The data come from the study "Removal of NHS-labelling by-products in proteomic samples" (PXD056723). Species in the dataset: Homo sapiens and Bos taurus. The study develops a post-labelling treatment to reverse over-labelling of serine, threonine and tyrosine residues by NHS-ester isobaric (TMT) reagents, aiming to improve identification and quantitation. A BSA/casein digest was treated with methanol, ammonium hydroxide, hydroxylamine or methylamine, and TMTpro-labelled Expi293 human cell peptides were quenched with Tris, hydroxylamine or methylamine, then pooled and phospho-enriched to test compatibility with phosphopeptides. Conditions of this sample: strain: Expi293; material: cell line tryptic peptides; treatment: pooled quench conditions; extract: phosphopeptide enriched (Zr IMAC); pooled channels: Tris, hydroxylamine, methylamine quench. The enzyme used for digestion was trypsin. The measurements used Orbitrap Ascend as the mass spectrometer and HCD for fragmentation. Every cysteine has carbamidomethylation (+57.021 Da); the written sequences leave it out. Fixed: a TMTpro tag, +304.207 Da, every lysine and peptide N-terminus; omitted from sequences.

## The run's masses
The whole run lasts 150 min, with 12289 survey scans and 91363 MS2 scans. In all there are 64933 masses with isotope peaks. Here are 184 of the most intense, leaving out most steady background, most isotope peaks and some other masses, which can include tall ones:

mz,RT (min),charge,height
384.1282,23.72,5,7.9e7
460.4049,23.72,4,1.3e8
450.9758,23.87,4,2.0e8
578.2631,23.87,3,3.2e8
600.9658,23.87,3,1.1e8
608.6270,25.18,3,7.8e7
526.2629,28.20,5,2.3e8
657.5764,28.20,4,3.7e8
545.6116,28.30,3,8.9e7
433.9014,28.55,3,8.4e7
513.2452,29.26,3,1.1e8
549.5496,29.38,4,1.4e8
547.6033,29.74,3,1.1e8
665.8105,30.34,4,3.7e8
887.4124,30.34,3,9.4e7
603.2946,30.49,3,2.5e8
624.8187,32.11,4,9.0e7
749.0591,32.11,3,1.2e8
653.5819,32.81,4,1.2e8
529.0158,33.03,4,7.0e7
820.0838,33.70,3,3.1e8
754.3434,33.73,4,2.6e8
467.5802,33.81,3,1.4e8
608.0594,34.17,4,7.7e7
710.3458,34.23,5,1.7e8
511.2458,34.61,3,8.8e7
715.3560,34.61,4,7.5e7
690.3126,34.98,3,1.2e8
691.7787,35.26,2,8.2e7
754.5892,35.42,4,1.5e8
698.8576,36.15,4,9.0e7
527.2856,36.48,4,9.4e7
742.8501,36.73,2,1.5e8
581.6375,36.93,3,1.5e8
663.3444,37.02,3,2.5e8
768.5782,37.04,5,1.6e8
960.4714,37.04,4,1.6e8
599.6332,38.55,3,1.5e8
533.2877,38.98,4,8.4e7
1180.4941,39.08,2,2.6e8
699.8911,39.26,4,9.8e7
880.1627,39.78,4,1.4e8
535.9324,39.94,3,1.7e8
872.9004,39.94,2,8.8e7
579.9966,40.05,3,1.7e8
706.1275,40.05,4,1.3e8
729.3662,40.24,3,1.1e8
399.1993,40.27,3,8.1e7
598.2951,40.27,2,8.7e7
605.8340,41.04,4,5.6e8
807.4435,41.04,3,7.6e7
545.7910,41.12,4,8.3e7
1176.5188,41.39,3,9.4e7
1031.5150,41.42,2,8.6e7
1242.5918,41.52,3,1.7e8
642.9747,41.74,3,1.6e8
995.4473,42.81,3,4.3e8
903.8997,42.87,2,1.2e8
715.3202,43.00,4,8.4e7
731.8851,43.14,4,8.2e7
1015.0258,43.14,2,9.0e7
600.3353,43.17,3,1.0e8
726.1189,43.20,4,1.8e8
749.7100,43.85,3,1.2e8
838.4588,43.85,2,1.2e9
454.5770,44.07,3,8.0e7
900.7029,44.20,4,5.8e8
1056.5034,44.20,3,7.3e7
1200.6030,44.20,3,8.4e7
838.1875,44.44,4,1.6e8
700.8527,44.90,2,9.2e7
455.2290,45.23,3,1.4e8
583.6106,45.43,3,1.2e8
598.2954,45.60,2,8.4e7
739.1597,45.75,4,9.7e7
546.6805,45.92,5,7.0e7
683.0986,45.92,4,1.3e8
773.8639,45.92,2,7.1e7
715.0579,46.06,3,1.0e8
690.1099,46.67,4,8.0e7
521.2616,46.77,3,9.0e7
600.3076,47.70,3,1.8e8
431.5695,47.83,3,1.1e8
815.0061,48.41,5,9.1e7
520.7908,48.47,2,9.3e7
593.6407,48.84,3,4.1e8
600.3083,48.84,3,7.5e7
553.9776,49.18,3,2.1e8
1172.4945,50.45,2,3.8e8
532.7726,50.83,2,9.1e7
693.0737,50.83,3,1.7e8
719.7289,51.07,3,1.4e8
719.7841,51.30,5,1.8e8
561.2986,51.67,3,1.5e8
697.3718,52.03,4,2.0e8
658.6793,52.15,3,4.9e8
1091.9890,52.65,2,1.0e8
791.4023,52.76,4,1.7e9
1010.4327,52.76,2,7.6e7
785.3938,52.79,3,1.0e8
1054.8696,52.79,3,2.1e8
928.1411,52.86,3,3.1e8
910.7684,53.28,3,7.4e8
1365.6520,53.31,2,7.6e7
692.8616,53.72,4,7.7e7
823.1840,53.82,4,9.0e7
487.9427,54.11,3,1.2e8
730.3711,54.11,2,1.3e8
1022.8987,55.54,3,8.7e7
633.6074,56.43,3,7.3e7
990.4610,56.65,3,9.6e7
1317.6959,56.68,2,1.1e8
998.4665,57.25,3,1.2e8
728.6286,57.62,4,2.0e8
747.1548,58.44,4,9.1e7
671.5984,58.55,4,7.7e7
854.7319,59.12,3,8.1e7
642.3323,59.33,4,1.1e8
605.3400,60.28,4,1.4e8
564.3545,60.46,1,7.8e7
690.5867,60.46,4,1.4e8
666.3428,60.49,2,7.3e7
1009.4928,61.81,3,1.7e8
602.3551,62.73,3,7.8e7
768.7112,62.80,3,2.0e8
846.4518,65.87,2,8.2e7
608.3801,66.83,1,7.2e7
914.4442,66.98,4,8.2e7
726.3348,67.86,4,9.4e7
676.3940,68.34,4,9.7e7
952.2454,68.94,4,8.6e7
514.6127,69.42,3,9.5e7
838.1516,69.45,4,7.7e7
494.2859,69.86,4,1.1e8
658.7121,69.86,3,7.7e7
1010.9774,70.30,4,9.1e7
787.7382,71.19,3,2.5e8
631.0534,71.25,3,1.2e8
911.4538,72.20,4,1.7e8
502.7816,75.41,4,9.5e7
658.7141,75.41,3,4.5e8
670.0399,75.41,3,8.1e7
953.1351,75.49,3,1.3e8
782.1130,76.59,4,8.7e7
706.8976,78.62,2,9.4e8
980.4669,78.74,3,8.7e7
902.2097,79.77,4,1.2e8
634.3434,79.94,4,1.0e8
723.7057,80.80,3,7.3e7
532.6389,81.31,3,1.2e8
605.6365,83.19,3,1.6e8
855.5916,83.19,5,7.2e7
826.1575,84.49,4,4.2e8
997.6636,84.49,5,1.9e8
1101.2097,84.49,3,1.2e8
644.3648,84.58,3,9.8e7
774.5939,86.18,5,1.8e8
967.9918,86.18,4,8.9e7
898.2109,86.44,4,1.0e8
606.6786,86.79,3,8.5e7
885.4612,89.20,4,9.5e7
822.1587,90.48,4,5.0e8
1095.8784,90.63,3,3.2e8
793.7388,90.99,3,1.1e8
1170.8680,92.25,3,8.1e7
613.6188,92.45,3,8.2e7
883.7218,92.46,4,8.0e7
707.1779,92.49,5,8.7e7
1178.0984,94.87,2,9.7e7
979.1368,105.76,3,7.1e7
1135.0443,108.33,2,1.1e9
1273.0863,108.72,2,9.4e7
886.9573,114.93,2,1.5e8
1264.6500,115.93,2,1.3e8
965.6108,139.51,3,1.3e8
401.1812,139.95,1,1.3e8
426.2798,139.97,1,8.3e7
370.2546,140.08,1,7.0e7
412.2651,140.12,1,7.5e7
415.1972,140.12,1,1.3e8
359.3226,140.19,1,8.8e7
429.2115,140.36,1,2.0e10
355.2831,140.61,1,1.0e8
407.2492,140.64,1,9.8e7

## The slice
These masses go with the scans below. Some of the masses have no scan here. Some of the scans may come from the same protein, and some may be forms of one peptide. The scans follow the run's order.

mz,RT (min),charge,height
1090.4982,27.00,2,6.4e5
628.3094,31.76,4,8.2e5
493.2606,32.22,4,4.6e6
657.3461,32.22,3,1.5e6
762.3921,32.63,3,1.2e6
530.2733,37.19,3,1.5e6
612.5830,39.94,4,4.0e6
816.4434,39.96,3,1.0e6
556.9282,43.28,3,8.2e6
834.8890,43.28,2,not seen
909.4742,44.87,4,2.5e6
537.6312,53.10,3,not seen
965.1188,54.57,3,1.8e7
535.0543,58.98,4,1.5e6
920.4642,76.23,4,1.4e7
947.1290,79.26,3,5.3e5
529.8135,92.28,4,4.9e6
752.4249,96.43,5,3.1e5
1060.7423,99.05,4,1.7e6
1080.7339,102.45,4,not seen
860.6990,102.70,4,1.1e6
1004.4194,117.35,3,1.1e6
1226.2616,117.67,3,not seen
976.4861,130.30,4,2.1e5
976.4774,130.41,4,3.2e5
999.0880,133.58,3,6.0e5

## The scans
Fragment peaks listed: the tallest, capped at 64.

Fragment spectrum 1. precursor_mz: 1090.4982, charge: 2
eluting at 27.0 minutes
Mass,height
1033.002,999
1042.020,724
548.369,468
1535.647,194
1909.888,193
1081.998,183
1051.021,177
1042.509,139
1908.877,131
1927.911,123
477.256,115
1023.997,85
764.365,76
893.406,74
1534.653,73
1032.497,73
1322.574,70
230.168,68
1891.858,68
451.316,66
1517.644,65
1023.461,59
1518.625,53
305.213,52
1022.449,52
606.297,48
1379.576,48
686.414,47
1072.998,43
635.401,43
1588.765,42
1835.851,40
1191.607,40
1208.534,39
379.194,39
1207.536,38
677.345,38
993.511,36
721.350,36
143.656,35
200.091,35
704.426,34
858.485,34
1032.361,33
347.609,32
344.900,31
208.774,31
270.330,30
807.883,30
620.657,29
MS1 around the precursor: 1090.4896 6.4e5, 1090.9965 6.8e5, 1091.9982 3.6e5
Explained peaks: y1 +K (451.316), y2 +P (548.369), y3 +S (635.401), b2 +GD (477.256), b3 +E (606.297), b4 +A (677.345), b5 +S (764.365), b6 +E (893.406), b7 +E (1022.449), b9 +GQ (1207.536), y4-H3PO4 (704.426), b13-H3PO4 (1534.653), parent-NH3^2 (1081.998), tag ion (305.213), b7 M+1 (1023.461), b9 M+1 (1208.534)
Plausible peptides:
- GDEASEEGQNGS[Phospho]SPK | 90%
- GDEASEEGQNGSS[Phospho]PK | 10%
Too few site-determining ions to place the modification firmly.
Protein: Alpha-adducin (ADD1, P35611)

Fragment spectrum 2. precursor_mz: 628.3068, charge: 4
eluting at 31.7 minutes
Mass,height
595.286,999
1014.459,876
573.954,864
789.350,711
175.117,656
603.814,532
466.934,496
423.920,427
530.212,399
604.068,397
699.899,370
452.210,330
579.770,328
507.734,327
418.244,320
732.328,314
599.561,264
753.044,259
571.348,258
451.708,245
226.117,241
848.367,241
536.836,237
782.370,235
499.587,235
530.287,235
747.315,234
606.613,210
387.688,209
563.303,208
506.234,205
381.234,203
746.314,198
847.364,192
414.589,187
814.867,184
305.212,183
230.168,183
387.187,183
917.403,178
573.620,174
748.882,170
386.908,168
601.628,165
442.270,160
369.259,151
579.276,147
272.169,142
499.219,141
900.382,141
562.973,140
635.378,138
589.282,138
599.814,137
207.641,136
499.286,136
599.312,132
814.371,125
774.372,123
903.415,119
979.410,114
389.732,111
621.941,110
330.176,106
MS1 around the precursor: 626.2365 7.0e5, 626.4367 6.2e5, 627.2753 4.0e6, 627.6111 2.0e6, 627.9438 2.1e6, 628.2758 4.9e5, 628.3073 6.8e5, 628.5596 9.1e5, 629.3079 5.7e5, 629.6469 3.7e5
Explained peaks: y1 +R (175.117), y4 +AME (506.234), y6 +PE (732.328), y7 +G (789.350), y8 +Q (917.403), y9 +P (1014.459), y9^2 (507.734), b1^2 +K (369.259), b4^2 +PTH (536.836), b7^2 +S[Phospho]QE (748.882), b7^3 (499.587), y8-NH3 (900.382), y9-NH3^2 (499.219), b5-H3PO4^2 (571.348), b6-H3PO4^2 (635.378), b7-H3PO4^2 (699.899), parent-H3PO4^4 (603.814), tag ion (305.212), parent-H3PO4^4 M+1 (604.068)
Plausible peptides:
- KPTHS[Phospho]QEPQGPEAMER | 90%
- KPT[Phospho]HSQEPQGPEAMER | 5%
Too few site-determining ions to place the modification firmly.
Protein: DNA-directed RNA polymerase I subunit RPA1 (POLR1A, O95602)

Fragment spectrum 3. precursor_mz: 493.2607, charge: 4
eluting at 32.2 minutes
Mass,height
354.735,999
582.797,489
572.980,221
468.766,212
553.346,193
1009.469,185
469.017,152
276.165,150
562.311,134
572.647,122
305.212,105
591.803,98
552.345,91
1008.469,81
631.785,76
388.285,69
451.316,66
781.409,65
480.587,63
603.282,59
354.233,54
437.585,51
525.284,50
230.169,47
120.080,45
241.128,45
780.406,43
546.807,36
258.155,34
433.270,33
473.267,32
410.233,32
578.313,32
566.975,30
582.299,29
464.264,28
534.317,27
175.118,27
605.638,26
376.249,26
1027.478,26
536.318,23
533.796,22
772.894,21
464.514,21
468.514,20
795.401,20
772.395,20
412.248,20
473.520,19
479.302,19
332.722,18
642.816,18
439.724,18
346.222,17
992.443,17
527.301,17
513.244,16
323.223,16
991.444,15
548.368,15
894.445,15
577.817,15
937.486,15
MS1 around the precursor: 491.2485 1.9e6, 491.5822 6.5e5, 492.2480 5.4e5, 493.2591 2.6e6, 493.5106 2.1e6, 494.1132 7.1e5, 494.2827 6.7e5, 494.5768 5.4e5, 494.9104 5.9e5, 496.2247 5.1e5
Explained peaks: y1 +K (451.316), y3^2 +TR (354.735), y4^2 +D (412.248), b1 +A (376.249), b2 +G (433.270), b3 +E (562.311), b5^2 +TR (410.233), b8^2 +FT[Phospho]D (631.785), y3-NH3^2 (346.222), y6-H3PO4^2 (527.301), b7-H3PO4^2 (525.284), b8-H3PO4^2 (582.797), a3 (534.317), parent-H3PO4^4 (468.766), int(TR) (258.155), F immonium (120.080), tag ion (305.212), parent-H3PO4^4 M+1 (469.017)
Plausible peptides:
- AGETRFT[Phospho]DTRK | 98%
Protein: Elongation factor 2 (EEF2, P13639)

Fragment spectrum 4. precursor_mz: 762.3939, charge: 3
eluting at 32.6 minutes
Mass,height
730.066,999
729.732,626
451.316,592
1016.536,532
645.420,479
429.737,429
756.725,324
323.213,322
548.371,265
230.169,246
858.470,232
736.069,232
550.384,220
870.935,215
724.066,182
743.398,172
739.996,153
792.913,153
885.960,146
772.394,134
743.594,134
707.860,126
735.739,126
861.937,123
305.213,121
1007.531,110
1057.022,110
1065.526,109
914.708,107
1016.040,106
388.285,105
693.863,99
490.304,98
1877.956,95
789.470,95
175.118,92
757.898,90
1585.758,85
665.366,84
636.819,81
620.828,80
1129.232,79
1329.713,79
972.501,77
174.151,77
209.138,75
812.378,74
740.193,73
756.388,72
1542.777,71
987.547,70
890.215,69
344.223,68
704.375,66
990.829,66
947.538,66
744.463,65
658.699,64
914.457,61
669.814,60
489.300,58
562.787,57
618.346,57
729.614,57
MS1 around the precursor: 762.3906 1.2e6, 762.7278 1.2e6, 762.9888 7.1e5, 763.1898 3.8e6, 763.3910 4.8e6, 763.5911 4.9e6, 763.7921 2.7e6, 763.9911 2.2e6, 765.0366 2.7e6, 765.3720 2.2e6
Explained peaks: y1 +K (451.316), y2 +P (548.371), y3 +P (645.420), y3^2 (323.213), y5 +GS (789.470), y7 +GT (947.538), y11 (1329.713), y11^2 (665.366), b10^2 (669.814), b3-NH3 (618.346), b6-H3PO4 (858.470), b6-H3PO4^2 (429.737), b10-H3PO4^2 (620.828), b14-H3PO4 (1542.777), parent-H3PO4^3 (729.732), parent-H2O^3 (756.388), tag ion (305.213), parent-H3PO4^3 M+1 (730.066)
Plausible peptides:
- SRSPGS[Phospho]PVGEGTGSPPK | 90%
Protein: Alpha-adducin (ADD1, P35611)

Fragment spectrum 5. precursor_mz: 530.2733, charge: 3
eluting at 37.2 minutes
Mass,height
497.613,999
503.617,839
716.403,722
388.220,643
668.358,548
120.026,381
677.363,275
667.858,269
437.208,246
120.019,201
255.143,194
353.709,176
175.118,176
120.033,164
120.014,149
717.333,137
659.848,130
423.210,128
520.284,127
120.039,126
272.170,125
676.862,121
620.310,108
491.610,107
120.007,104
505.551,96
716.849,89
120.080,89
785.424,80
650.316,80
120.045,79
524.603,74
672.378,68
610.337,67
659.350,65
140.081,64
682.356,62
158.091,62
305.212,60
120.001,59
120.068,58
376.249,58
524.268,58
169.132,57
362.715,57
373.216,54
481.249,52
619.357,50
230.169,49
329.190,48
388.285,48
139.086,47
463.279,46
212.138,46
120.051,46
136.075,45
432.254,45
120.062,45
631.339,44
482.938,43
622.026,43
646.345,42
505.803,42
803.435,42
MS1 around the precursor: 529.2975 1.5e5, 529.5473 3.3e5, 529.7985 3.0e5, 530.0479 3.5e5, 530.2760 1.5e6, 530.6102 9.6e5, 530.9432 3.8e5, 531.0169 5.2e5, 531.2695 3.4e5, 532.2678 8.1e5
Explained peaks: y1 +R (175.118), y2 +P (272.170), y3 +T (373.216), y4 +F (520.284), y5 +V (619.357), y6 +P (716.403), b1 +A (376.249), b2 +S (463.279), b4^2 +SR (353.709), b5^2 +S[Phospho] (437.208), y1-NH3 (158.091), y2-NH3 (255.143), y7-H3PO4 (785.424), b5-H3PO4^2 (388.220), b9-H3PO4^2 (610.337), b9-H2O^2 (650.316), parent-H3PO4^3 (497.613), parent-H2O^3 (524.268), parent-NH3^3 (524.603), F immonium (120.080), tag ion (305.212)
Plausible peptides:
- ASSRS[Phospho]PVFTPR | 95%
Protein: Isoform 3 of Guanine nucleotide exchange factor VAV2 (VAV2, P52735-3) (or a close relative)

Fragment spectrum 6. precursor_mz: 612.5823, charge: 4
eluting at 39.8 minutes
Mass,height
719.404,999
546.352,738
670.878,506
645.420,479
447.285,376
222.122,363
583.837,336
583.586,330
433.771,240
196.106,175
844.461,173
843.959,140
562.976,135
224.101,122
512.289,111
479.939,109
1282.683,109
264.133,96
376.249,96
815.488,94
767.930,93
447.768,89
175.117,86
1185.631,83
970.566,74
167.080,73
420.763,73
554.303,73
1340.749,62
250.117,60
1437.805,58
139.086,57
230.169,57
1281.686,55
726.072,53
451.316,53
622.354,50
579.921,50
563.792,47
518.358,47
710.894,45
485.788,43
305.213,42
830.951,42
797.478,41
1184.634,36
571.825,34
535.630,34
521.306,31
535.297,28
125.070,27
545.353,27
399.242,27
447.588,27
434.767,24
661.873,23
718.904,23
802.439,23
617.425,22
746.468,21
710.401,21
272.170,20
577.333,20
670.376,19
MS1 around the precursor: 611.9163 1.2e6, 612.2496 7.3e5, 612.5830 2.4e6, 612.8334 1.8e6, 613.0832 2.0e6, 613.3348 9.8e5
Explained peaks: y1 +R (175.117), y5 (970.566), y5^2 (485.788), y6^2 +A (521.306), y7^2 +T (571.825), y8^2 +T (622.354), y9 +P (1340.749), y9^2 (670.878), y9^3 (447.588), y10 +P (1437.805), y10^2 (719.404), y10^3 (479.939), y11^2 +P (767.930), y11^3 (512.289), b1 +A (376.249), b2 +A (447.285), b3 +V (546.352), b4 +V (645.420), b5 +T (746.468), y9-H2O^2 (661.873), y10-H2O^2 (710.401), y10-NH3^2 (710.894), y12-H3PO4^2 (802.439), b6-H3PO4 (815.488), a3 (518.358), a4 (617.425), tag ion (305.213)
Plausible peptides:
- AAVVTS[Phospho]PPPTTAPHKER | 99%
Protein: Alpha-adducin (ADD1, P35611)

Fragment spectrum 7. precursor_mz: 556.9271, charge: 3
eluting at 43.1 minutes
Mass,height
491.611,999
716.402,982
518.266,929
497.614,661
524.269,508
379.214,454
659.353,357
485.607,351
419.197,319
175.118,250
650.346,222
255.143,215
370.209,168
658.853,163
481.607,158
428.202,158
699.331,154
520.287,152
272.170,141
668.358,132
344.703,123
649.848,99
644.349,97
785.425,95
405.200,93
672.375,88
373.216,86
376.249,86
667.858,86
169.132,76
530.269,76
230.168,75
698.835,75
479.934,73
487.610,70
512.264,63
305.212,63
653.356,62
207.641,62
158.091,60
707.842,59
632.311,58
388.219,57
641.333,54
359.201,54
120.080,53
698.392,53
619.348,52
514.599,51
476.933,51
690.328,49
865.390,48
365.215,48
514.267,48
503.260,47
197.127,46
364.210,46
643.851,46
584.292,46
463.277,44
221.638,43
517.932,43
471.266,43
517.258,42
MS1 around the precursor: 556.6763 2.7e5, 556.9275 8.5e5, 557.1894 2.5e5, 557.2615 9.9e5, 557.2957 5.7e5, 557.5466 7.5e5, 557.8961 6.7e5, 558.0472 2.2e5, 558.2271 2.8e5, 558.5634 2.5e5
Relative to scan 5, this peptide measures about 79.96 Da heavier. Shared peaks include scan 5's b1, b2, y1, y2, y3, y4, y5 and y6.
Explained peaks: y1 +R (175.118), y2 +P (272.170), y3 +T (373.216), y4 +F (520.287), y5 +V (619.348), y6 +P (716.402), b1 +A (376.249), b2 +S (463.277), y1-NH3 (158.091), y2-NH3 (255.143), y4-NH3 (503.260), y6-H2O (698.392), y7-H3PO4 (785.425), y7-H2O (865.390), y8-H3PO4^2 (471.266), b4-H3PO4^2 (344.703), b5-H3PO4^2 (428.202), parent-H3PO4^3 (524.269), F immonium (120.080), tag ion (305.212)
Plausible peptides:
- ASS[Phospho]RS[Phospho]PVFTPR | 90%
- AS[Phospho]SRS[Phospho]PVFTPR | 5%
Too few site-determining ions to place the modification firmly.
Protein: Isoform 3 of Guanine nucleotide exchange factor VAV2 (VAV2, P52735-3) (or a close relative)

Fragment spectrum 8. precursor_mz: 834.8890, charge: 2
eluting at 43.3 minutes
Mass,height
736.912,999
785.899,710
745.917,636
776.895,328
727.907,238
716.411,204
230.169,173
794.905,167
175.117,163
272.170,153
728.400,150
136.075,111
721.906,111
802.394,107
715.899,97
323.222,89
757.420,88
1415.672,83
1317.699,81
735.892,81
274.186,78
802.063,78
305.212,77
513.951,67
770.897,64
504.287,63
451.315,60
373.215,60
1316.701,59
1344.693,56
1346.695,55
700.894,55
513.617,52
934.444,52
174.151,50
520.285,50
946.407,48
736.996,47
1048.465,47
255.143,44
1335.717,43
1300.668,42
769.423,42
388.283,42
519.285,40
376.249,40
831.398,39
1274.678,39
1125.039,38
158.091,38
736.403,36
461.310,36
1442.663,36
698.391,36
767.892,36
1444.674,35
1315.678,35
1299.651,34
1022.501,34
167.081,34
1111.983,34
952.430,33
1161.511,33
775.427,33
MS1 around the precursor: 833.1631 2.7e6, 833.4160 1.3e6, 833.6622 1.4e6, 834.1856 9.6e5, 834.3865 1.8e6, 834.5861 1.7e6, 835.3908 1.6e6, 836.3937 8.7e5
Same neutral mass as scan 7, at another charge and at about the same time. A modification may sit on another residue here, which would move the fragments between the two sites. Recurring here: scan 7's b1, y1, y2, y3, y4 and y6.
Explained peaks: y1 +R (175.117), y2 +P (272.170), y3 +T (373.215), y4 +F (520.285), y6 +PV (716.411), b1 +A (376.249), y1-NH3 (158.091), y2-NH3 (255.143), y6-H2O (698.391), parent-H3PO4^2 (785.899), tag ion (305.212)
Plausible peptides:
- AS[Phospho]SRS[Phospho]PVFTPR | 55%
- ASS[Phospho]RS[Phospho]PVFTPR | 40%
Too few site-determining ions to place the modification firmly.
Protein: Isoform 3 of Guanine nucleotide exchange factor VAV2 (VAV2, P52735-3) (or a close relative)

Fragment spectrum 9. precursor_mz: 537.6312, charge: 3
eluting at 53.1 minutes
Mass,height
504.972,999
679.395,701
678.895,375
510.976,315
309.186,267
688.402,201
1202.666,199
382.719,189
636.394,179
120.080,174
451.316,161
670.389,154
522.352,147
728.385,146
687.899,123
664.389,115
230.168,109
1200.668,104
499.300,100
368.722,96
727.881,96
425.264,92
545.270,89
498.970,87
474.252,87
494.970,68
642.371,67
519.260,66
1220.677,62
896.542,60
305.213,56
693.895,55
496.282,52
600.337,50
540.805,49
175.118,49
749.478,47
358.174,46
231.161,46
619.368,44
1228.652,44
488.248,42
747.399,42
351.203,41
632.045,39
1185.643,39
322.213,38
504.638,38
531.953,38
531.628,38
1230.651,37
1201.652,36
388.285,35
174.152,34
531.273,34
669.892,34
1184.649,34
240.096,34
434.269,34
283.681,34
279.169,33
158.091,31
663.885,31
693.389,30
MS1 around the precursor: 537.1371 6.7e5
Explained peaks: y1 +K (451.316), y2 +A (522.352), y3 +N (636.394), y4 +L (749.478), y5 +F (896.542), b1^2 +R (231.161), b3^2 +SS[Phospho] (358.174), b5^2 +FL (488.248), b6^2 +N (545.270), y3-NH3 (619.368), b3-H3PO4^2 (309.186), b4-H3PO4^2 (382.719), b6-H3PO4^2 (496.282), parent-H3PO4^3 (504.972), parent-H2O^3 (531.628), parent-NH3^3 (531.953), F immonium (120.080), tag ion (305.213)
Plausible peptides:
- RSS[Phospho]FLNAK | 75%
- RS[Phospho]SFLNAK | 20%
Too few site-determining ions to place the modification firmly.
Protein: Rap guanine nucleotide exchange factor 2 (RAPGEF2, Q9Y4G8)

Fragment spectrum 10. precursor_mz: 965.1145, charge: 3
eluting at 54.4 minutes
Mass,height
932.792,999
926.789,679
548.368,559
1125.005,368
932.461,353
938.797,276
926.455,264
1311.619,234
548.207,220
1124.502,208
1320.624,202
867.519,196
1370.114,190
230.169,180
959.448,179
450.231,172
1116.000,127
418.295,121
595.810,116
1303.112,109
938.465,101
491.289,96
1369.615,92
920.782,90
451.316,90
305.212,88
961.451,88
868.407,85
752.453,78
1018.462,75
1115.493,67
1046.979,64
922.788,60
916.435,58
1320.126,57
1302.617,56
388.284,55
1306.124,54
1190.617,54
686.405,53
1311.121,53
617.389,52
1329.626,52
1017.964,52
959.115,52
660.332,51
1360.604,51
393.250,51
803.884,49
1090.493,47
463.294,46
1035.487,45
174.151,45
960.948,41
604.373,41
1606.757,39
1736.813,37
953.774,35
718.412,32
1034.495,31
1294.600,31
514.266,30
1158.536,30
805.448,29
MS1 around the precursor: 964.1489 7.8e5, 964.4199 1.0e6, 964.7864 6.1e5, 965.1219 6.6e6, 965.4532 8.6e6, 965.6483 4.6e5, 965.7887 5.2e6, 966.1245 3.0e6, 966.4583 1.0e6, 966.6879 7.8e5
Relative to scan 1, this peptide measures about 713.34 Da heavier. Recurring here: that scan's y1 and y2. Moved by the same mass: scan 1's b2 to 1190.617 (b8 here), b6 to 1606.757 (b12 here).
Explained peaks: y1 +K (451.316), y2 +P (548.368), y8 (1158.536), b1 +W (491.289), b2 +L (604.373), b3 +N (718.412), b4 +S (805.448), b8 (1190.617), b8^2 (595.810), b9^2 +E (660.332), b12 +ASE (1606.757), b12^2 (803.884), b13^2 +E (868.407), b15^2 +GQ (960.948), b16^2 +N (1017.964), y3-H3PO4 (617.389), b9-NH3 (1302.617), b19-H3PO4^2 (1124.502), a1 (463.294), parent-H3PO4^3 (932.461), parent-H2O^3 (959.115), parent-NH3^3 (959.448), tag ion (305.212), parent-H3PO4^3 M+1 (932.792), b15^2 M+1 (961.451), b16^2 M+1 (1018.462), b19-H3PO4^2 M+1 (1125.005)
Plausible peptides:
- WLNSGRGDEASEEGQNGSS[Phospho]PK | 95%
Protein: Alpha-adducin (ADD1, P35611)

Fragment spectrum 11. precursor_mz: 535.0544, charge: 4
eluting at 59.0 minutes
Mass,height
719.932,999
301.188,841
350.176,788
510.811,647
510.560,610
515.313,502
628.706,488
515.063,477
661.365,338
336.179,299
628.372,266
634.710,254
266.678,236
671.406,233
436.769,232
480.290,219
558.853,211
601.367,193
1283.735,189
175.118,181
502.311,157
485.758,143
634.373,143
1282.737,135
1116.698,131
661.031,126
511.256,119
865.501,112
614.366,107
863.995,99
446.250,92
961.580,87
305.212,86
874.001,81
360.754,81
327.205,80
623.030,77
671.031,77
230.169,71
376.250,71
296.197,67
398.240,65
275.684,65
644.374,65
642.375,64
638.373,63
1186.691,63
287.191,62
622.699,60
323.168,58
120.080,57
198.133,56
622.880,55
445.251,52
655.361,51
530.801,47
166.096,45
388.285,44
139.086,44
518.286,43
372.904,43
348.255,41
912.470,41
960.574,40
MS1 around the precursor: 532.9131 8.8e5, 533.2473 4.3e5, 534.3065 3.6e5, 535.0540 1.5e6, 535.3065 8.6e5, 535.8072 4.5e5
Explained peaks: y1 +R (175.118), y3^2 +LK (360.754), y7 (1116.698), y7^2 (558.853), y7^3 (372.904), y8^2 +Q (622.880), y9^2 +P (671.406), y10^2 +P (719.932), y10^3 (480.290), b1 +A (376.250), b2^2 +R (266.678), b3^2 +S[Phospho] (350.176), b6^2 +PPQ (511.256), y8-NH3^2 (614.366), b3-H3PO4 (601.367), b3-H3PO4^2 (301.188), b5-H3PO4^2 (398.240), a1 (348.255), parent-H3PO4^4 (510.560), parent-NH3^4 (530.801), int(PPQ) (323.168), tag ion (305.212), parent-H3PO4^4 M+1 (510.811)
Plausible peptides:
- ARS[Phospho]PPQPLGELKR | 99%
Protein: Uncharacterized protein MISP3 (MISP3, Q96FF7)

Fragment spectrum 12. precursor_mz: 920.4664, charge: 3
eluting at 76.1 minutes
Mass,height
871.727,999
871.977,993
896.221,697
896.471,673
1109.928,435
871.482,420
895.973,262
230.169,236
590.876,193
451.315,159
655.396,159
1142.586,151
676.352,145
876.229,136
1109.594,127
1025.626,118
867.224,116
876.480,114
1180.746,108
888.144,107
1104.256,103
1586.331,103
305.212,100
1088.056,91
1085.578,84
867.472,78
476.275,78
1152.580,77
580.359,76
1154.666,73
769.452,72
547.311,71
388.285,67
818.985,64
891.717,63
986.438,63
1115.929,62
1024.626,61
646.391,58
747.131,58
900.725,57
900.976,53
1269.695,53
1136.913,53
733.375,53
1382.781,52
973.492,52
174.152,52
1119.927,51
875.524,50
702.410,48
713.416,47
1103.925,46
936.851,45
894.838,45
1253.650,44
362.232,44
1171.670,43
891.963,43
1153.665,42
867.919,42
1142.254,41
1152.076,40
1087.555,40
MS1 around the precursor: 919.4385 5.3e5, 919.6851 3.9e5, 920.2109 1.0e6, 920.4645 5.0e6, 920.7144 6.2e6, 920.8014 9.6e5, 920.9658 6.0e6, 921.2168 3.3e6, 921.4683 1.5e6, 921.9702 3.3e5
Explained peaks: y1 +K (451.315), y4 +GGH (702.410), tag ion (305.212)
Plausible peptides:
- SLS[Phospho]QGSTNATVLDVAQTGGHK | 25%
- S[Phospho]LSQGSTNATVLDVAQTGGHK | 20%
- SLSQGS[Phospho]TNATVLDVAQTGGHK | 10%
- PPPGT[Phospho]QGMLEQYLNRGGQK | 10%
Protein: Rap guanine nucleotide exchange factor 2 (RAPGEF2, Q9Y4G8), if the peptide is right

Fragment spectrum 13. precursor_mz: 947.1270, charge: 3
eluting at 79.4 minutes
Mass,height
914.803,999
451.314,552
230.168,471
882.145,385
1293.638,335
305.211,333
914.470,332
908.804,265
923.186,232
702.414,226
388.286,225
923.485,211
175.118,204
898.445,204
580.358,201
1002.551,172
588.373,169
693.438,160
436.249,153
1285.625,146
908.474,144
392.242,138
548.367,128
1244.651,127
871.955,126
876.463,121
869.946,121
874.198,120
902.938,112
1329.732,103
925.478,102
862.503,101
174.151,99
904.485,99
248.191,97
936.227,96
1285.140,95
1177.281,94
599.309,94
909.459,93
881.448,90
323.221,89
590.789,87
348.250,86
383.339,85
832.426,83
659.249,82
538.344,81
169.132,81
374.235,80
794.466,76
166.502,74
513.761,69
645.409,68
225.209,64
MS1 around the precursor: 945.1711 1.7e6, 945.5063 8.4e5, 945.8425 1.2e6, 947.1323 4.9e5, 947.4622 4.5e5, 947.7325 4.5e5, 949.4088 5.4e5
Explained peaks: y1 +K (451.314), y2 +H (588.373), y4 +GG (702.414), y7 +AQT (1002.551), y10 +LDV (1329.732), b1 +S (392.242), parent-H3PO4^3 (914.470), tag ion (305.211), parent-H3PO4^3 M+1 (914.803)
Plausible peptides:
- SLS[Phospho]QGS[Phospho]TNATVLDVAQTGGHK | 45%
- SLS[Phospho]QGST[Phospho]NATVLDVAQTGGHK | 10%
- SLSQGS[Phospho]T[Phospho]NATVLDVAQTGGHK | 5%
- SLS[Phospho]QGSTNAT[Phospho]VLDVAQTGGHK | 5%
Too few site-determining ions to place the modification firmly.
Protein: Rap guanine nucleotide exchange factor 2 (RAPGEF2, Q9Y4G8), if the peptide is right

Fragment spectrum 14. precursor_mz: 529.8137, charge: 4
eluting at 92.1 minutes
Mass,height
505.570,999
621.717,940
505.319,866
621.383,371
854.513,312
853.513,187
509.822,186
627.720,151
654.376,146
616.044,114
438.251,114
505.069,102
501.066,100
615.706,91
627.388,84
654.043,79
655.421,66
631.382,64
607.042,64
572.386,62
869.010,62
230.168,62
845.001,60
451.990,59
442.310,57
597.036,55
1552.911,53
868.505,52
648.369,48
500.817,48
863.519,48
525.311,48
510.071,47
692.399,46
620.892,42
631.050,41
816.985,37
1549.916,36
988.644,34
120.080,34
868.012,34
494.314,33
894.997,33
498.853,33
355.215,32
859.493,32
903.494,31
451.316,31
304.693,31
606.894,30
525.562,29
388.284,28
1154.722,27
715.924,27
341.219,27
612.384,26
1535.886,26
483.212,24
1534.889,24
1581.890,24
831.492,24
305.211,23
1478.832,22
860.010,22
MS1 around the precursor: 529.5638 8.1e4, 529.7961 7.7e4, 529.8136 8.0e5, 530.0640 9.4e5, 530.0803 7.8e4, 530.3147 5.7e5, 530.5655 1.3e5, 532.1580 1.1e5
Explained peaks: y1 +K (451.316), y2^2 +K (442.310), y3^2 +L (498.853), y4^2 +F (572.386), b2^2 +FR (304.693), b3^2 +T (355.215), y5-H3PO4^2 (606.894), y6-H3PO4^2 (655.421), b3-NH3 (692.399), b5-H3PO4^2 (438.251), parent-H3PO4^4 (505.319), parent-H2O^4 (525.311), parent-NH3^4 (525.562), F immonium (120.080), tag ion (305.211), parent-H3PO4^4 M+1 (505.570)
Plausible peptides:
- FRTPS[Phospho]FLKK | 99%
Protein: Alpha-adducin (ADD1, P35611) (or a close relative)

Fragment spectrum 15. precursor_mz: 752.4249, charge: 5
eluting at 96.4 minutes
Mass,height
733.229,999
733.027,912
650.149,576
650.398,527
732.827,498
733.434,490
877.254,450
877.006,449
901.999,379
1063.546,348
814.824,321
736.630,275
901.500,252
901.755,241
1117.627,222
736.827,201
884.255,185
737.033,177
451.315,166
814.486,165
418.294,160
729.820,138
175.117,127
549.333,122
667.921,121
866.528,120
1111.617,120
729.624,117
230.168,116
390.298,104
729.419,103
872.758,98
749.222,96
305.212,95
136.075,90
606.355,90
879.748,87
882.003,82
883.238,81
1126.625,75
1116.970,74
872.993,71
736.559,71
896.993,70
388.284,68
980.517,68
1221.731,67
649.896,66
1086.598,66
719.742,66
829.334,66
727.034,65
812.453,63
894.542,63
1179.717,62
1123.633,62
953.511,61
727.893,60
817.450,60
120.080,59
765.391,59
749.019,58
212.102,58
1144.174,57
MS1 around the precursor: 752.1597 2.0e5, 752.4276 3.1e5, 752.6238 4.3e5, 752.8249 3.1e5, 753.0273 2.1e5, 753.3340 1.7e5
Explained peaks: y1 +R (175.117), y8^2 (667.921), y14^3 (866.528), b1 +I (418.294), b2 +M (549.333), b3 +G (606.355), b5 +PN (817.450), b6 +Y (980.517), b7-H3PO4 (1063.546), a1 (390.298), parent-H3PO4^5 (732.827), parent-NH3^5 (749.019), Y immonium (136.075), tag ion (305.212), parent-H3PO4^5 M+1 (733.027), parent-H3PO4^5 M+2 (733.229), parent-H3PO4^5 M+3 (733.434), parent-NH3^5 M+1 (749.222)
Plausible peptides:
- IMGPNYT[Phospho]PGKKEDLYLKPIQR | 85%
Protein: Elongation factor 2 (EEF2, P13639)

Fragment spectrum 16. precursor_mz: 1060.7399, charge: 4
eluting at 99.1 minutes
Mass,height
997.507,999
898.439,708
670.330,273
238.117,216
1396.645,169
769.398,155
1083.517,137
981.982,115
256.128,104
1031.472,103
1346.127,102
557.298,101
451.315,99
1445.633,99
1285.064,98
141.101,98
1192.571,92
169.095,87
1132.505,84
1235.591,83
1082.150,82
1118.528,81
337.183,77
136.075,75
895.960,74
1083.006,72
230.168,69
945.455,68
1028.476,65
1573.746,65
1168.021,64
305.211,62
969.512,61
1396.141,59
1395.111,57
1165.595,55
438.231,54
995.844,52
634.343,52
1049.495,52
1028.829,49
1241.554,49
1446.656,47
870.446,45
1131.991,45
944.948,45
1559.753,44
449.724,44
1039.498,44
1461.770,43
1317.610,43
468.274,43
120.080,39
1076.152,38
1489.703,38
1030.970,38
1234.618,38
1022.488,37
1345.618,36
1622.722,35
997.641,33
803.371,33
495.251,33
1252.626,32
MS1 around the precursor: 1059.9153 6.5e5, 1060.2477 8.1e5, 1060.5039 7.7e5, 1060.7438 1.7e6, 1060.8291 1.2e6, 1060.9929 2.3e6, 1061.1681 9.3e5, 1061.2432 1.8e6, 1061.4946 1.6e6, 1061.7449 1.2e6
Explained peaks: y1 +K (451.315), y13^2 (944.948), y15^2 +GD (1030.970), y17^2 +SD (1131.991), b1 +Y (468.274), b3 +SD (670.330), b4 +V (769.398), b5 +E (898.439), b6 +V (997.507), b8 +PA (1165.595), b9 +S (1252.626), y13-H3PO4^2 (895.960), y15-H3PO4^2 (981.982), y16-H3PO4^2 (1039.498), y17-H3PO4^2 (1083.006), y18-H3PO4^2 (1118.528), y22-H3PO4^2 (1345.618), y23-H3PO4^2 (1396.141), b9-H2O (1234.618), a5 (870.446), a6 (969.512), int(PA-CO) (141.101), int(PA) (169.095), int(PAS-H2O) (238.117), int(PAS) (256.128), F immonium (120.080), Y immonium (136.075), tag ion (305.211), y13^2 M+1 (945.455), y17-H3PO4^2 M+1 (1083.517), y22-H3PO4^2 M+1 (1346.127), y23-H3PO4^2 M+1 (1396.645)
Plausible peptides:
- YSDVEVPASVTGYSFASDGDSGTCS[Phospho]PLRHSFQK | 35%
- YSDVEVPASVTGYSFASDGDSGTCSPLRHS[Phospho]FQK | 35%
- YSDVEVPASVTGYSFASDGDS[Phospho]GTCSPLRHSFQK | 20%
- YSDVEVPASVTGYSFASDGDSGT[Phospho]CSPLRHSFQK | 5%
Too few site-determining ions to place the modification firmly.
Protein: Alpha-adducin (ADD1, P35611)

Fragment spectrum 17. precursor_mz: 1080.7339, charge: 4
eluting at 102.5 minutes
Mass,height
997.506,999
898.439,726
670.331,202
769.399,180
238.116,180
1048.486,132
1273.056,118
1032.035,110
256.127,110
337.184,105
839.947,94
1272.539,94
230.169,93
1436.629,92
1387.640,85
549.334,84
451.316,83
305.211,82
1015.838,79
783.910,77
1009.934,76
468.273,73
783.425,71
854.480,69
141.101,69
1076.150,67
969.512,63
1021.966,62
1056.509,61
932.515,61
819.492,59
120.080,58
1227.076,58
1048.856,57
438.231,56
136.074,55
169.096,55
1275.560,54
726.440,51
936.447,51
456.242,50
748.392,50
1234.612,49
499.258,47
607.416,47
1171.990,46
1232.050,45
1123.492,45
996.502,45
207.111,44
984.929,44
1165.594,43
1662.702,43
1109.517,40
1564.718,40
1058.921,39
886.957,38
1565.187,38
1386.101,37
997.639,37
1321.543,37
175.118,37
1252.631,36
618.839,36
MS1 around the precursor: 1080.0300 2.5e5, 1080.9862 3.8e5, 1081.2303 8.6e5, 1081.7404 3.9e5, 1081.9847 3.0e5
Explained peaks: y1 +K (451.316), y3 +FQ (726.440), y13^2 (984.929), y17^2 (1171.990), b1 +Y (468.273), b3 +SD (670.331), b4 +V (769.399), b5 +E (898.439), b6 +V (997.506), b8 +PA (1165.594), b9 +S (1252.631), y5-H3PO4 (932.515), y15-H3PO4^2 (1021.966), y19-H3PO4^2 (1232.050), y20-H3PO4^2 (1275.560), b9-H2O (1234.612), a6 (969.512), int(PA-CO) (141.101), int(PA) (169.096), int(PAS-H2O) (238.116), int(PAS) (256.127), int(PASVT) (456.242), F immonium (120.080), Y immonium (136.074), tag ion (305.211)
Plausible peptides:
- YSDVEVPASVTGYSFASDGDSGTCS[Phospho]PLRHS[Phospho]FQK | 60%
- YSDVEVPASVTGYSFASDGDS[Phospho]GTCSPLRHS[Phospho]FQK | 20%
- YSDVEVPASVTGYSFASDGDS[Phospho]GTCS[Phospho]PLRHSFQK | 10%
- YSDVEVPASVTGYSFASDGDSGT[Phospho]CSPLRHS[Phospho]FQK | 5%
Too few site-determining ions to place the modification firmly.
Protein: Alpha-adducin (ADD1, P35611)

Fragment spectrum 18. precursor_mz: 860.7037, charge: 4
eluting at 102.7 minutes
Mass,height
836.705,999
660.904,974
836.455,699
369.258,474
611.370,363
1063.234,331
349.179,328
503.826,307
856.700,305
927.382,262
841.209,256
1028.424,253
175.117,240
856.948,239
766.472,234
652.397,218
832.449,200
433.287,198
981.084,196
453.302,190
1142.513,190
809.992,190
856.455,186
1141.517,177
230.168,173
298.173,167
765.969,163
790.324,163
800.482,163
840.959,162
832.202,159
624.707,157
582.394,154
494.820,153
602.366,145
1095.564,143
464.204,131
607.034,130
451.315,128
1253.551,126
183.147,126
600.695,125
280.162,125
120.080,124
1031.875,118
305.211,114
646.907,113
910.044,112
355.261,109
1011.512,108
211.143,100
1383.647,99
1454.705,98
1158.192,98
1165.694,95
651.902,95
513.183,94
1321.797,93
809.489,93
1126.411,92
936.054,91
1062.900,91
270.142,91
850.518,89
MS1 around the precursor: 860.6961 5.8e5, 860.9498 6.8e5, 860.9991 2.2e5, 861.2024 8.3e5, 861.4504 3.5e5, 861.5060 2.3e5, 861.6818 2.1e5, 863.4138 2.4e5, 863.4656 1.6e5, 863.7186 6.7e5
Explained peaks: y1 +R (175.117), y3 +SS (349.179), y4 +D (464.204), y8^2 (513.183), y9 +T (1126.411), b1^2 +K (369.258), b2^2 +Q (433.287), b6^2 (611.370), b7^2 +V (660.904), b9^2 +PL (765.969), b10^2 +S (809.489), y7-H3PO4 (790.324), y8-H3PO4 (927.382), y9-H3PO4 (1028.424), y10-H3PO4 (1141.517), y19-H3PO4^2 (1011.512), b6-H2O^2 (602.366), b7-H2O^2 (651.902), b7-NH3^2 (652.397), b10-H2O^2 (800.482), b13-H2O^2 (936.054), int(TVP-H2O) (280.162), int(TVP) (298.173), tag ion (305.211), b9^2 M+1 (766.472), y10-H3PO4 M+1 (1142.513)
Plausible peptides:
- KQPTGTVPLSVTAALQLTHS[Phospho]QEDSSR | 99%
Protein: Polyhomeotic-like protein 2 (PHC2, Q8IXK0)

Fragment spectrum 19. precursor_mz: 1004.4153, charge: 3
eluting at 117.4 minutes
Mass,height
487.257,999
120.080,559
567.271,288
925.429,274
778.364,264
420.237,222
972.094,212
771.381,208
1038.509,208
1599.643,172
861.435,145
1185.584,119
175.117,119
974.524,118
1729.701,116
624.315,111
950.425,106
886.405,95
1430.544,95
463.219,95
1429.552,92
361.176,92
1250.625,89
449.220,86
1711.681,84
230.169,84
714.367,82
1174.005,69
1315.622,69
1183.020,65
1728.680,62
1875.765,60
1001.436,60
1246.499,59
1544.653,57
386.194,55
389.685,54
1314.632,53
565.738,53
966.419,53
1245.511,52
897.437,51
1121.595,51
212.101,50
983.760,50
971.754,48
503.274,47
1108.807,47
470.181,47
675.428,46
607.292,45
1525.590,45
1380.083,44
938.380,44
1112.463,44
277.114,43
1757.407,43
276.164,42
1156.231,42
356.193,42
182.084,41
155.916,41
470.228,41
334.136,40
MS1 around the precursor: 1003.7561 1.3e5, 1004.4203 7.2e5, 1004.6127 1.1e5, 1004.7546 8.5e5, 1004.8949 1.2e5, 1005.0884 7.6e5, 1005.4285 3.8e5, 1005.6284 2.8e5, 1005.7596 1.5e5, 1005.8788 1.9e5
Explained peaks: y1 +R (175.117), y2 +T (276.164), y4 +PN (487.257), y5 +H (624.315), y6 +F (771.381), y6^2 (386.194), y7 +D (886.405), y8 +D (1001.436), y9^2 +E (565.738), y10 +D (1245.511), b1 +D (420.237), b2 +M[Oxidation] (567.271), b5 +PGG (778.364), b6 +F (925.429), b7 +L (1038.509), b8 +F (1185.584), b9 +E (1314.632), y4-NH3 (470.228), y5-NH3 (607.292), y9-H2O (1112.463), y12-H3PO4 (1429.552), y14-H3PO4 (1599.643), y15-H3PO4 (1728.680), y16-H3PO4 (1875.765), y16-H3PO4^2 (938.380), y21-H3PO4^2 (1174.005), b2-CH4SO (503.274), b5-CH4SO (714.367), b6-CH4SO (861.435), b9-CH4SO (1250.625), a6 (897.437), parent-H3PO4^3 (971.754), int(PN) (212.101), int(FE) (277.114), int(FEG) (334.136), F immonium (120.080), y12-H3PO4 M+1 (1430.544)
Plausible peptides:
- DM[Oxidation]PGGFLFEGLS[Phospho]DDEDDFHPNTR | 99%
Protein: Ubiquitin-like protein 7 (UBL7, Q96S82)

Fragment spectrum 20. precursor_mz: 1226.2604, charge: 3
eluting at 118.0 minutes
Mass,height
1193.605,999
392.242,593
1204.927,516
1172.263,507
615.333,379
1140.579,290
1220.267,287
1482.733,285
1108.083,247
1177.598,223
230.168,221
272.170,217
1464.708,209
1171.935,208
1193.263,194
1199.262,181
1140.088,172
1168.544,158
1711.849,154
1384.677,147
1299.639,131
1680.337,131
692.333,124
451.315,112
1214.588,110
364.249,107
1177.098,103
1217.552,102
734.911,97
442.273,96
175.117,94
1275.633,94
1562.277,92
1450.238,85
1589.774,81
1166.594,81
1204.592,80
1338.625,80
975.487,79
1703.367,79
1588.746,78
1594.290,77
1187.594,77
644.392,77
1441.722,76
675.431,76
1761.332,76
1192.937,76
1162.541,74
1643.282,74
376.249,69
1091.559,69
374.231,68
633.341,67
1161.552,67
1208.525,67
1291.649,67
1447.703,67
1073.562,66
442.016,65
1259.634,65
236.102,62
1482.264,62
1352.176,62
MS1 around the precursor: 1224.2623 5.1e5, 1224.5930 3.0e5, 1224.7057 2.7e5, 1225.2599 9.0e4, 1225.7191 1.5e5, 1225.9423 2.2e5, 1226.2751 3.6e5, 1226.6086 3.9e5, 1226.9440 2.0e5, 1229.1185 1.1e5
Explained peaks: y1 +R (175.117), y11 (1338.625), y15^2 (1091.559), y16^2 +P (1140.088), b1 +S (392.242), b22^2 (1447.703), y4-CH4SO (442.273), y8-CH4SO (975.487), y10-CH4SO (1161.552), y10-NH3 (1208.525), y16-CH4SO^2 (1108.083), b4-H3PO4 (615.333), b12-H3PO4 (1299.639), a1 (364.249), parent-H3PO4^3 (1193.263), parent-CH4SO^3 (1204.592), parent-NH3^3 (1220.267), parent-H3PO4^3 M+1 (1193.605), parent-CH4SO^3 M+1 (1204.927)
Plausible peptides:
- SPGS[Phospho]PVGEGTGSPPKWQIGEQEFEALM[Oxidation]R selected as M+1 | 60%
- SPGSPVGEGTGS[Phospho]PPKWQIGEQEFEALM[Oxidation]R selected as M+1 | 15%
- SPGS[Phospho]PVGEGTGSPPKWQ[Deamidated]IGEQEFEALM[Oxidation]R | 10%
Protein: Alpha-adducin (ADD1, P35611)

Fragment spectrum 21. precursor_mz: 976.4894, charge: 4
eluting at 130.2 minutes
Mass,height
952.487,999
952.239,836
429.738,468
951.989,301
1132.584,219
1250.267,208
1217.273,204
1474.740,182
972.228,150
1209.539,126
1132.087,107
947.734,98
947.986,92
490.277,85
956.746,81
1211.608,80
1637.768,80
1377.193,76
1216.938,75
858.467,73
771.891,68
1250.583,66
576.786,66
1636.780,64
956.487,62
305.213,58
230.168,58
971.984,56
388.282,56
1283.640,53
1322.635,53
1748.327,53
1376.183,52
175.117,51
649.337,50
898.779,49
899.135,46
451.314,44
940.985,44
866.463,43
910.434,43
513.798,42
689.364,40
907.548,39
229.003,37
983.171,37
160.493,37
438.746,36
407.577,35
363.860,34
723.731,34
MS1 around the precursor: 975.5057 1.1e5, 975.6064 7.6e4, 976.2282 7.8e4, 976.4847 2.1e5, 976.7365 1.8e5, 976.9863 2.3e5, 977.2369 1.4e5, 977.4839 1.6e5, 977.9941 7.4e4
Explained peaks: y1 +R (175.117), y4 +ALM (490.277), y10 (1209.539), y11 +I (1322.635), y13 +WQ (1636.780), y16^2 +PPK (1132.087), y21^3 (898.779), y24^3 +PVG (983.171), b8^2 (576.786), b21^2 (1376.183), b6-H3PO4 (858.467), b6-H3PO4^2 (429.738), b11-H3PO4^2 (649.337), b14-H3PO4^2 (771.891), parent-H3PO4^4 (951.989), parent-H2O^4 (971.984), parent-NH3^4 (972.228), tag ion (305.213), parent-H3PO4^4 M+1 (952.239), parent-H3PO4^4 M+2 (952.487), y16^2 M+1 (1132.584)
Plausible peptides:
- SRSPGS[Phospho]PVGEGTGSPPKWQIGEQEFEALMR | 70%
- SRS[Phospho]PGSPVGEGTGSPPKWQIGEQEFEALMR | 15%
- S[Phospho]RSPGSPVGEGTGSPPKWQIGEQEFEALMR | 5%
Too few site-determining ions to place the modification firmly.
Protein: Alpha-adducin (ADD1, P35611)

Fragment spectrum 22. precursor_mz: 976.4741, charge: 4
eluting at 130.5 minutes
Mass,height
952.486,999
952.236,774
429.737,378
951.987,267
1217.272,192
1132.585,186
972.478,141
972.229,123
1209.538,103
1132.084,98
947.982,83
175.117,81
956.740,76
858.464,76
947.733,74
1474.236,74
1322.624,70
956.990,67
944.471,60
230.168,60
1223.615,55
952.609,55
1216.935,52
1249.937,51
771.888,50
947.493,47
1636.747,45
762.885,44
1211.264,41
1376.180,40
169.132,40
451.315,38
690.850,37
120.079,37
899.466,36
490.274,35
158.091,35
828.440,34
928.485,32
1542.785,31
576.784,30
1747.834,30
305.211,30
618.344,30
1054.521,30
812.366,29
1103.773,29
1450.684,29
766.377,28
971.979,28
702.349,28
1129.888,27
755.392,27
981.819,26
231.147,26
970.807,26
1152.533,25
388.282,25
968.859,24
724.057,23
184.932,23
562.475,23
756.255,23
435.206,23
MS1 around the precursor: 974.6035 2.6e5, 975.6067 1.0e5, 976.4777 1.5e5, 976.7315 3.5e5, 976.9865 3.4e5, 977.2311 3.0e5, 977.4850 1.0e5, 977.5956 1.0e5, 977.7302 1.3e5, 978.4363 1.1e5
Explained peaks: y1 +R (175.117), y4 +ALM (490.274), y6 +FE (766.377), y9 +EQE (1152.533), y10 +G (1209.538), y11 +I (1322.624), y12 +Q (1450.684), y13 +W (1636.747), y16^2 +PPK (1132.084), y22^2 (1376.180), y24^2 +PV (1474.236), b8^2 (576.784), y1-NH3 (158.091), y29-NH3^2 (1747.834), b3-NH3 (618.344), b6-H3PO4 (858.464), b6-H3PO4^2 (429.737), b14-H3PO4^2 (771.888), b14-NH3^2 (812.366), parent-H3PO4^4 (951.987), parent-H2O^4 (971.979), parent-NH3^4 (972.229), F immonium (120.079), tag ion (305.211), parent-H3PO4^4 M+1 (952.236), parent-H3PO4^4 M+2 (952.486), parent-NH3^4 M+1 (972.478), y16^2 M+1 (1132.585)
Plausible peptides:
- SRSPGS[Phospho]PVGEGTGSPPKWQIGEQEFEALMR | 75%
- SRS[Phospho]PGSPVGEGTGSPPKWQIGEQEFEALMR | 10%
Too few site-determining ions to place the modification firmly.
Protein: Alpha-adducin (ADD1, P35611)

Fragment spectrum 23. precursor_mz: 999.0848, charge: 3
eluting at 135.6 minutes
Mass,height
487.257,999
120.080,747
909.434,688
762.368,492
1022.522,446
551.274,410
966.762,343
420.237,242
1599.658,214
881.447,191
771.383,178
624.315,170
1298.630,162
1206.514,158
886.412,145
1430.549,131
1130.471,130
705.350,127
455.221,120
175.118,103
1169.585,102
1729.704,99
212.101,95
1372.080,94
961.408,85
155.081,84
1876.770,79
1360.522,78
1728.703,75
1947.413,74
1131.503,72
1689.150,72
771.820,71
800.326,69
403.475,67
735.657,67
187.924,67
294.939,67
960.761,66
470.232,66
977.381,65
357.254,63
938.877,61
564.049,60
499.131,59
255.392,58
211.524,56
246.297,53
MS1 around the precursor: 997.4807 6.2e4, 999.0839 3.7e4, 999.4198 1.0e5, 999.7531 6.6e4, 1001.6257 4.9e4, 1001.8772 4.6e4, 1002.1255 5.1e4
Compared with scan 19, the neutral mass is about 15.99 Da lighter. Recurring here: scan 19's b1, y1, y4, y5, y6 and y7. Shifted by that mass: scan 19's b2 to 551.274, b5 to 762.368, b6 to 909.434, b7 to 1022.522, b8 to 1169.585.
Explained peaks: y1 +R (175.118), y4 +PNT (487.257), y5 +H (624.315), y6 +F (771.383), y7 +D (886.412), y9 +ED (1130.471), y11 +DD (1360.522), b1 +D (420.237), b2 +M (551.274), b4 +PG (705.350), b5 +G (762.368), b6 +F (909.434), b7 +L (1022.522), b8 +F (1169.585), b9 +E (1298.630), y4-NH3 (470.232), y13-H3PO4^2 (771.820), y14-H3PO4 (1599.658), y14-H3PO4^2 (800.326), y15-H3PO4 (1728.703), a6 (881.447), int(PG) (155.081), int(PN) (212.101), F immonium (120.080), y15-H3PO4 M+1 (1729.704)
Plausible peptides:
- DMPGGFLFEGLS[Phospho]DDEDDFHPNTR | 99%
Protein: Ubiquitin-like protein 7 (UBL7, Q96S82)

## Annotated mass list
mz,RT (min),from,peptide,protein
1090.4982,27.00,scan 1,GDEASEEGQNGS[Phospho]SPK (site uncertain),ADD1
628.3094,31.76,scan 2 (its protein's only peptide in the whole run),KPTHS[Phospho]QEPQGPEAMER (site uncertain),POLR1A (rests on one peptide)
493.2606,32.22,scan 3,AGETRFT[Phospho]DTRK,EEF2
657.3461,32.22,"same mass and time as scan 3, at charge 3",AGETRFT[Phospho]DTRK,EEF2
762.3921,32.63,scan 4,SRSPGS[Phospho]PVGEGTGSPPK,ADD1
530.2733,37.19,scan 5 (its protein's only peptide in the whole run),ASSRS[Phospho]PVFTPR,VAV2 (or a close relative) (rests on one peptide)
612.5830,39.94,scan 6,AAVVTS[Phospho]PPPTTAPHKER,ADD1
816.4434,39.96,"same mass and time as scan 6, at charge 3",AAVVTS[Phospho]PPPTTAPHKER,ADD1
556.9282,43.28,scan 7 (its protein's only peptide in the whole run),ASS[Phospho]RS[Phospho]PVFTPR (site uncertain),VAV2 (or a close relative) (rests on one peptide)
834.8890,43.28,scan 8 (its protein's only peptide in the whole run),AS[Phospho]SRS[Phospho]PVFTPR (site uncertain),VAV2 (or a close relative) (rests on one peptide)
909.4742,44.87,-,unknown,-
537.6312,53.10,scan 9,RSS[Phospho]FLNAK (site uncertain),RAPGEF2
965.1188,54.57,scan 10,WLNSGRGDEASEEGQNGSS[Phospho]PK,ADD1
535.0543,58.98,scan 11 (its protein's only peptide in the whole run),ARS[Phospho]PPQPLGELKR,MISP3 (rests on one peptide)
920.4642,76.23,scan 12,SLS[Phospho]QGSTNATVLDVAQTGGHK (only a guess),"RAPGEF2, if the peptide is right"
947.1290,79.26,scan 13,SLS[Phospho]QGS[Phospho]TNATVLDVAQTGGHK (only a guess),"RAPGEF2, if the peptide is right"
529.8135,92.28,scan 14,FRTPS[Phospho]FLKK,ADD1 (or a close relative)
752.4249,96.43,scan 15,IMGPNYT[Phospho]PGKKEDLYLKPIQR,EEF2
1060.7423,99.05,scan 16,YSDVEVPASVTGYSFASDGDSGTCS[Phospho]PLRHSFQK (site uncertain),ADD1
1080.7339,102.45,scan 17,YSDVEVPASVTGYSFASDGDSGTCS[Phospho]PLRHS[Phospho]FQK (site uncertain),ADD1
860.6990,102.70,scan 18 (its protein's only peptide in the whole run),KQPTGTVPLSVTAALQLTHS[Phospho]QEDSSR,PHC2 (rests on one peptide)
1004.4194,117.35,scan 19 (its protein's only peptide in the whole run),DM[Oxidation]PGGFLFEGLS[Phospho]DDEDDFHPNTR,UBL7 (rests on one peptide)
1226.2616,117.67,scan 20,SPGS[Phospho]PVGEGTGSPPKWQIGEQEFEALM[Oxidation]R selected as M+1 (modification uncertain),ADD1
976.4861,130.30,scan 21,SRSPGS[Phospho]PVGEGTGSPPKWQIGEQEFEALMR (site uncertain),ADD1
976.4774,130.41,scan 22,SRSPGS[Phospho]PVGEGTGSPPKWQIGEQEFEALMR (site uncertain),ADD1
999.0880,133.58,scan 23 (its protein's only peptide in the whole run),DMPGGFLFEGLS[Phospho]DDEDDFHPNTR,UBL7 (rests on one peptide)

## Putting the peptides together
- Scans 1, 4, 6, 10, 14, 16, 17, 20, 21 and 22: 8 peptides of Alpha-adducin (ADD1, P35611). These scans cover residues 7-23, 353-382, 407-439, 447-467 and 722-730 of its 737 residues. 1 of the peptides could also come from a close relative.
- Scans 3 and 15: 2 peptides of Elongation factor 2 (EEF2, P13639). These scans cover residues 51-61 and 429-449 of its 858 residues.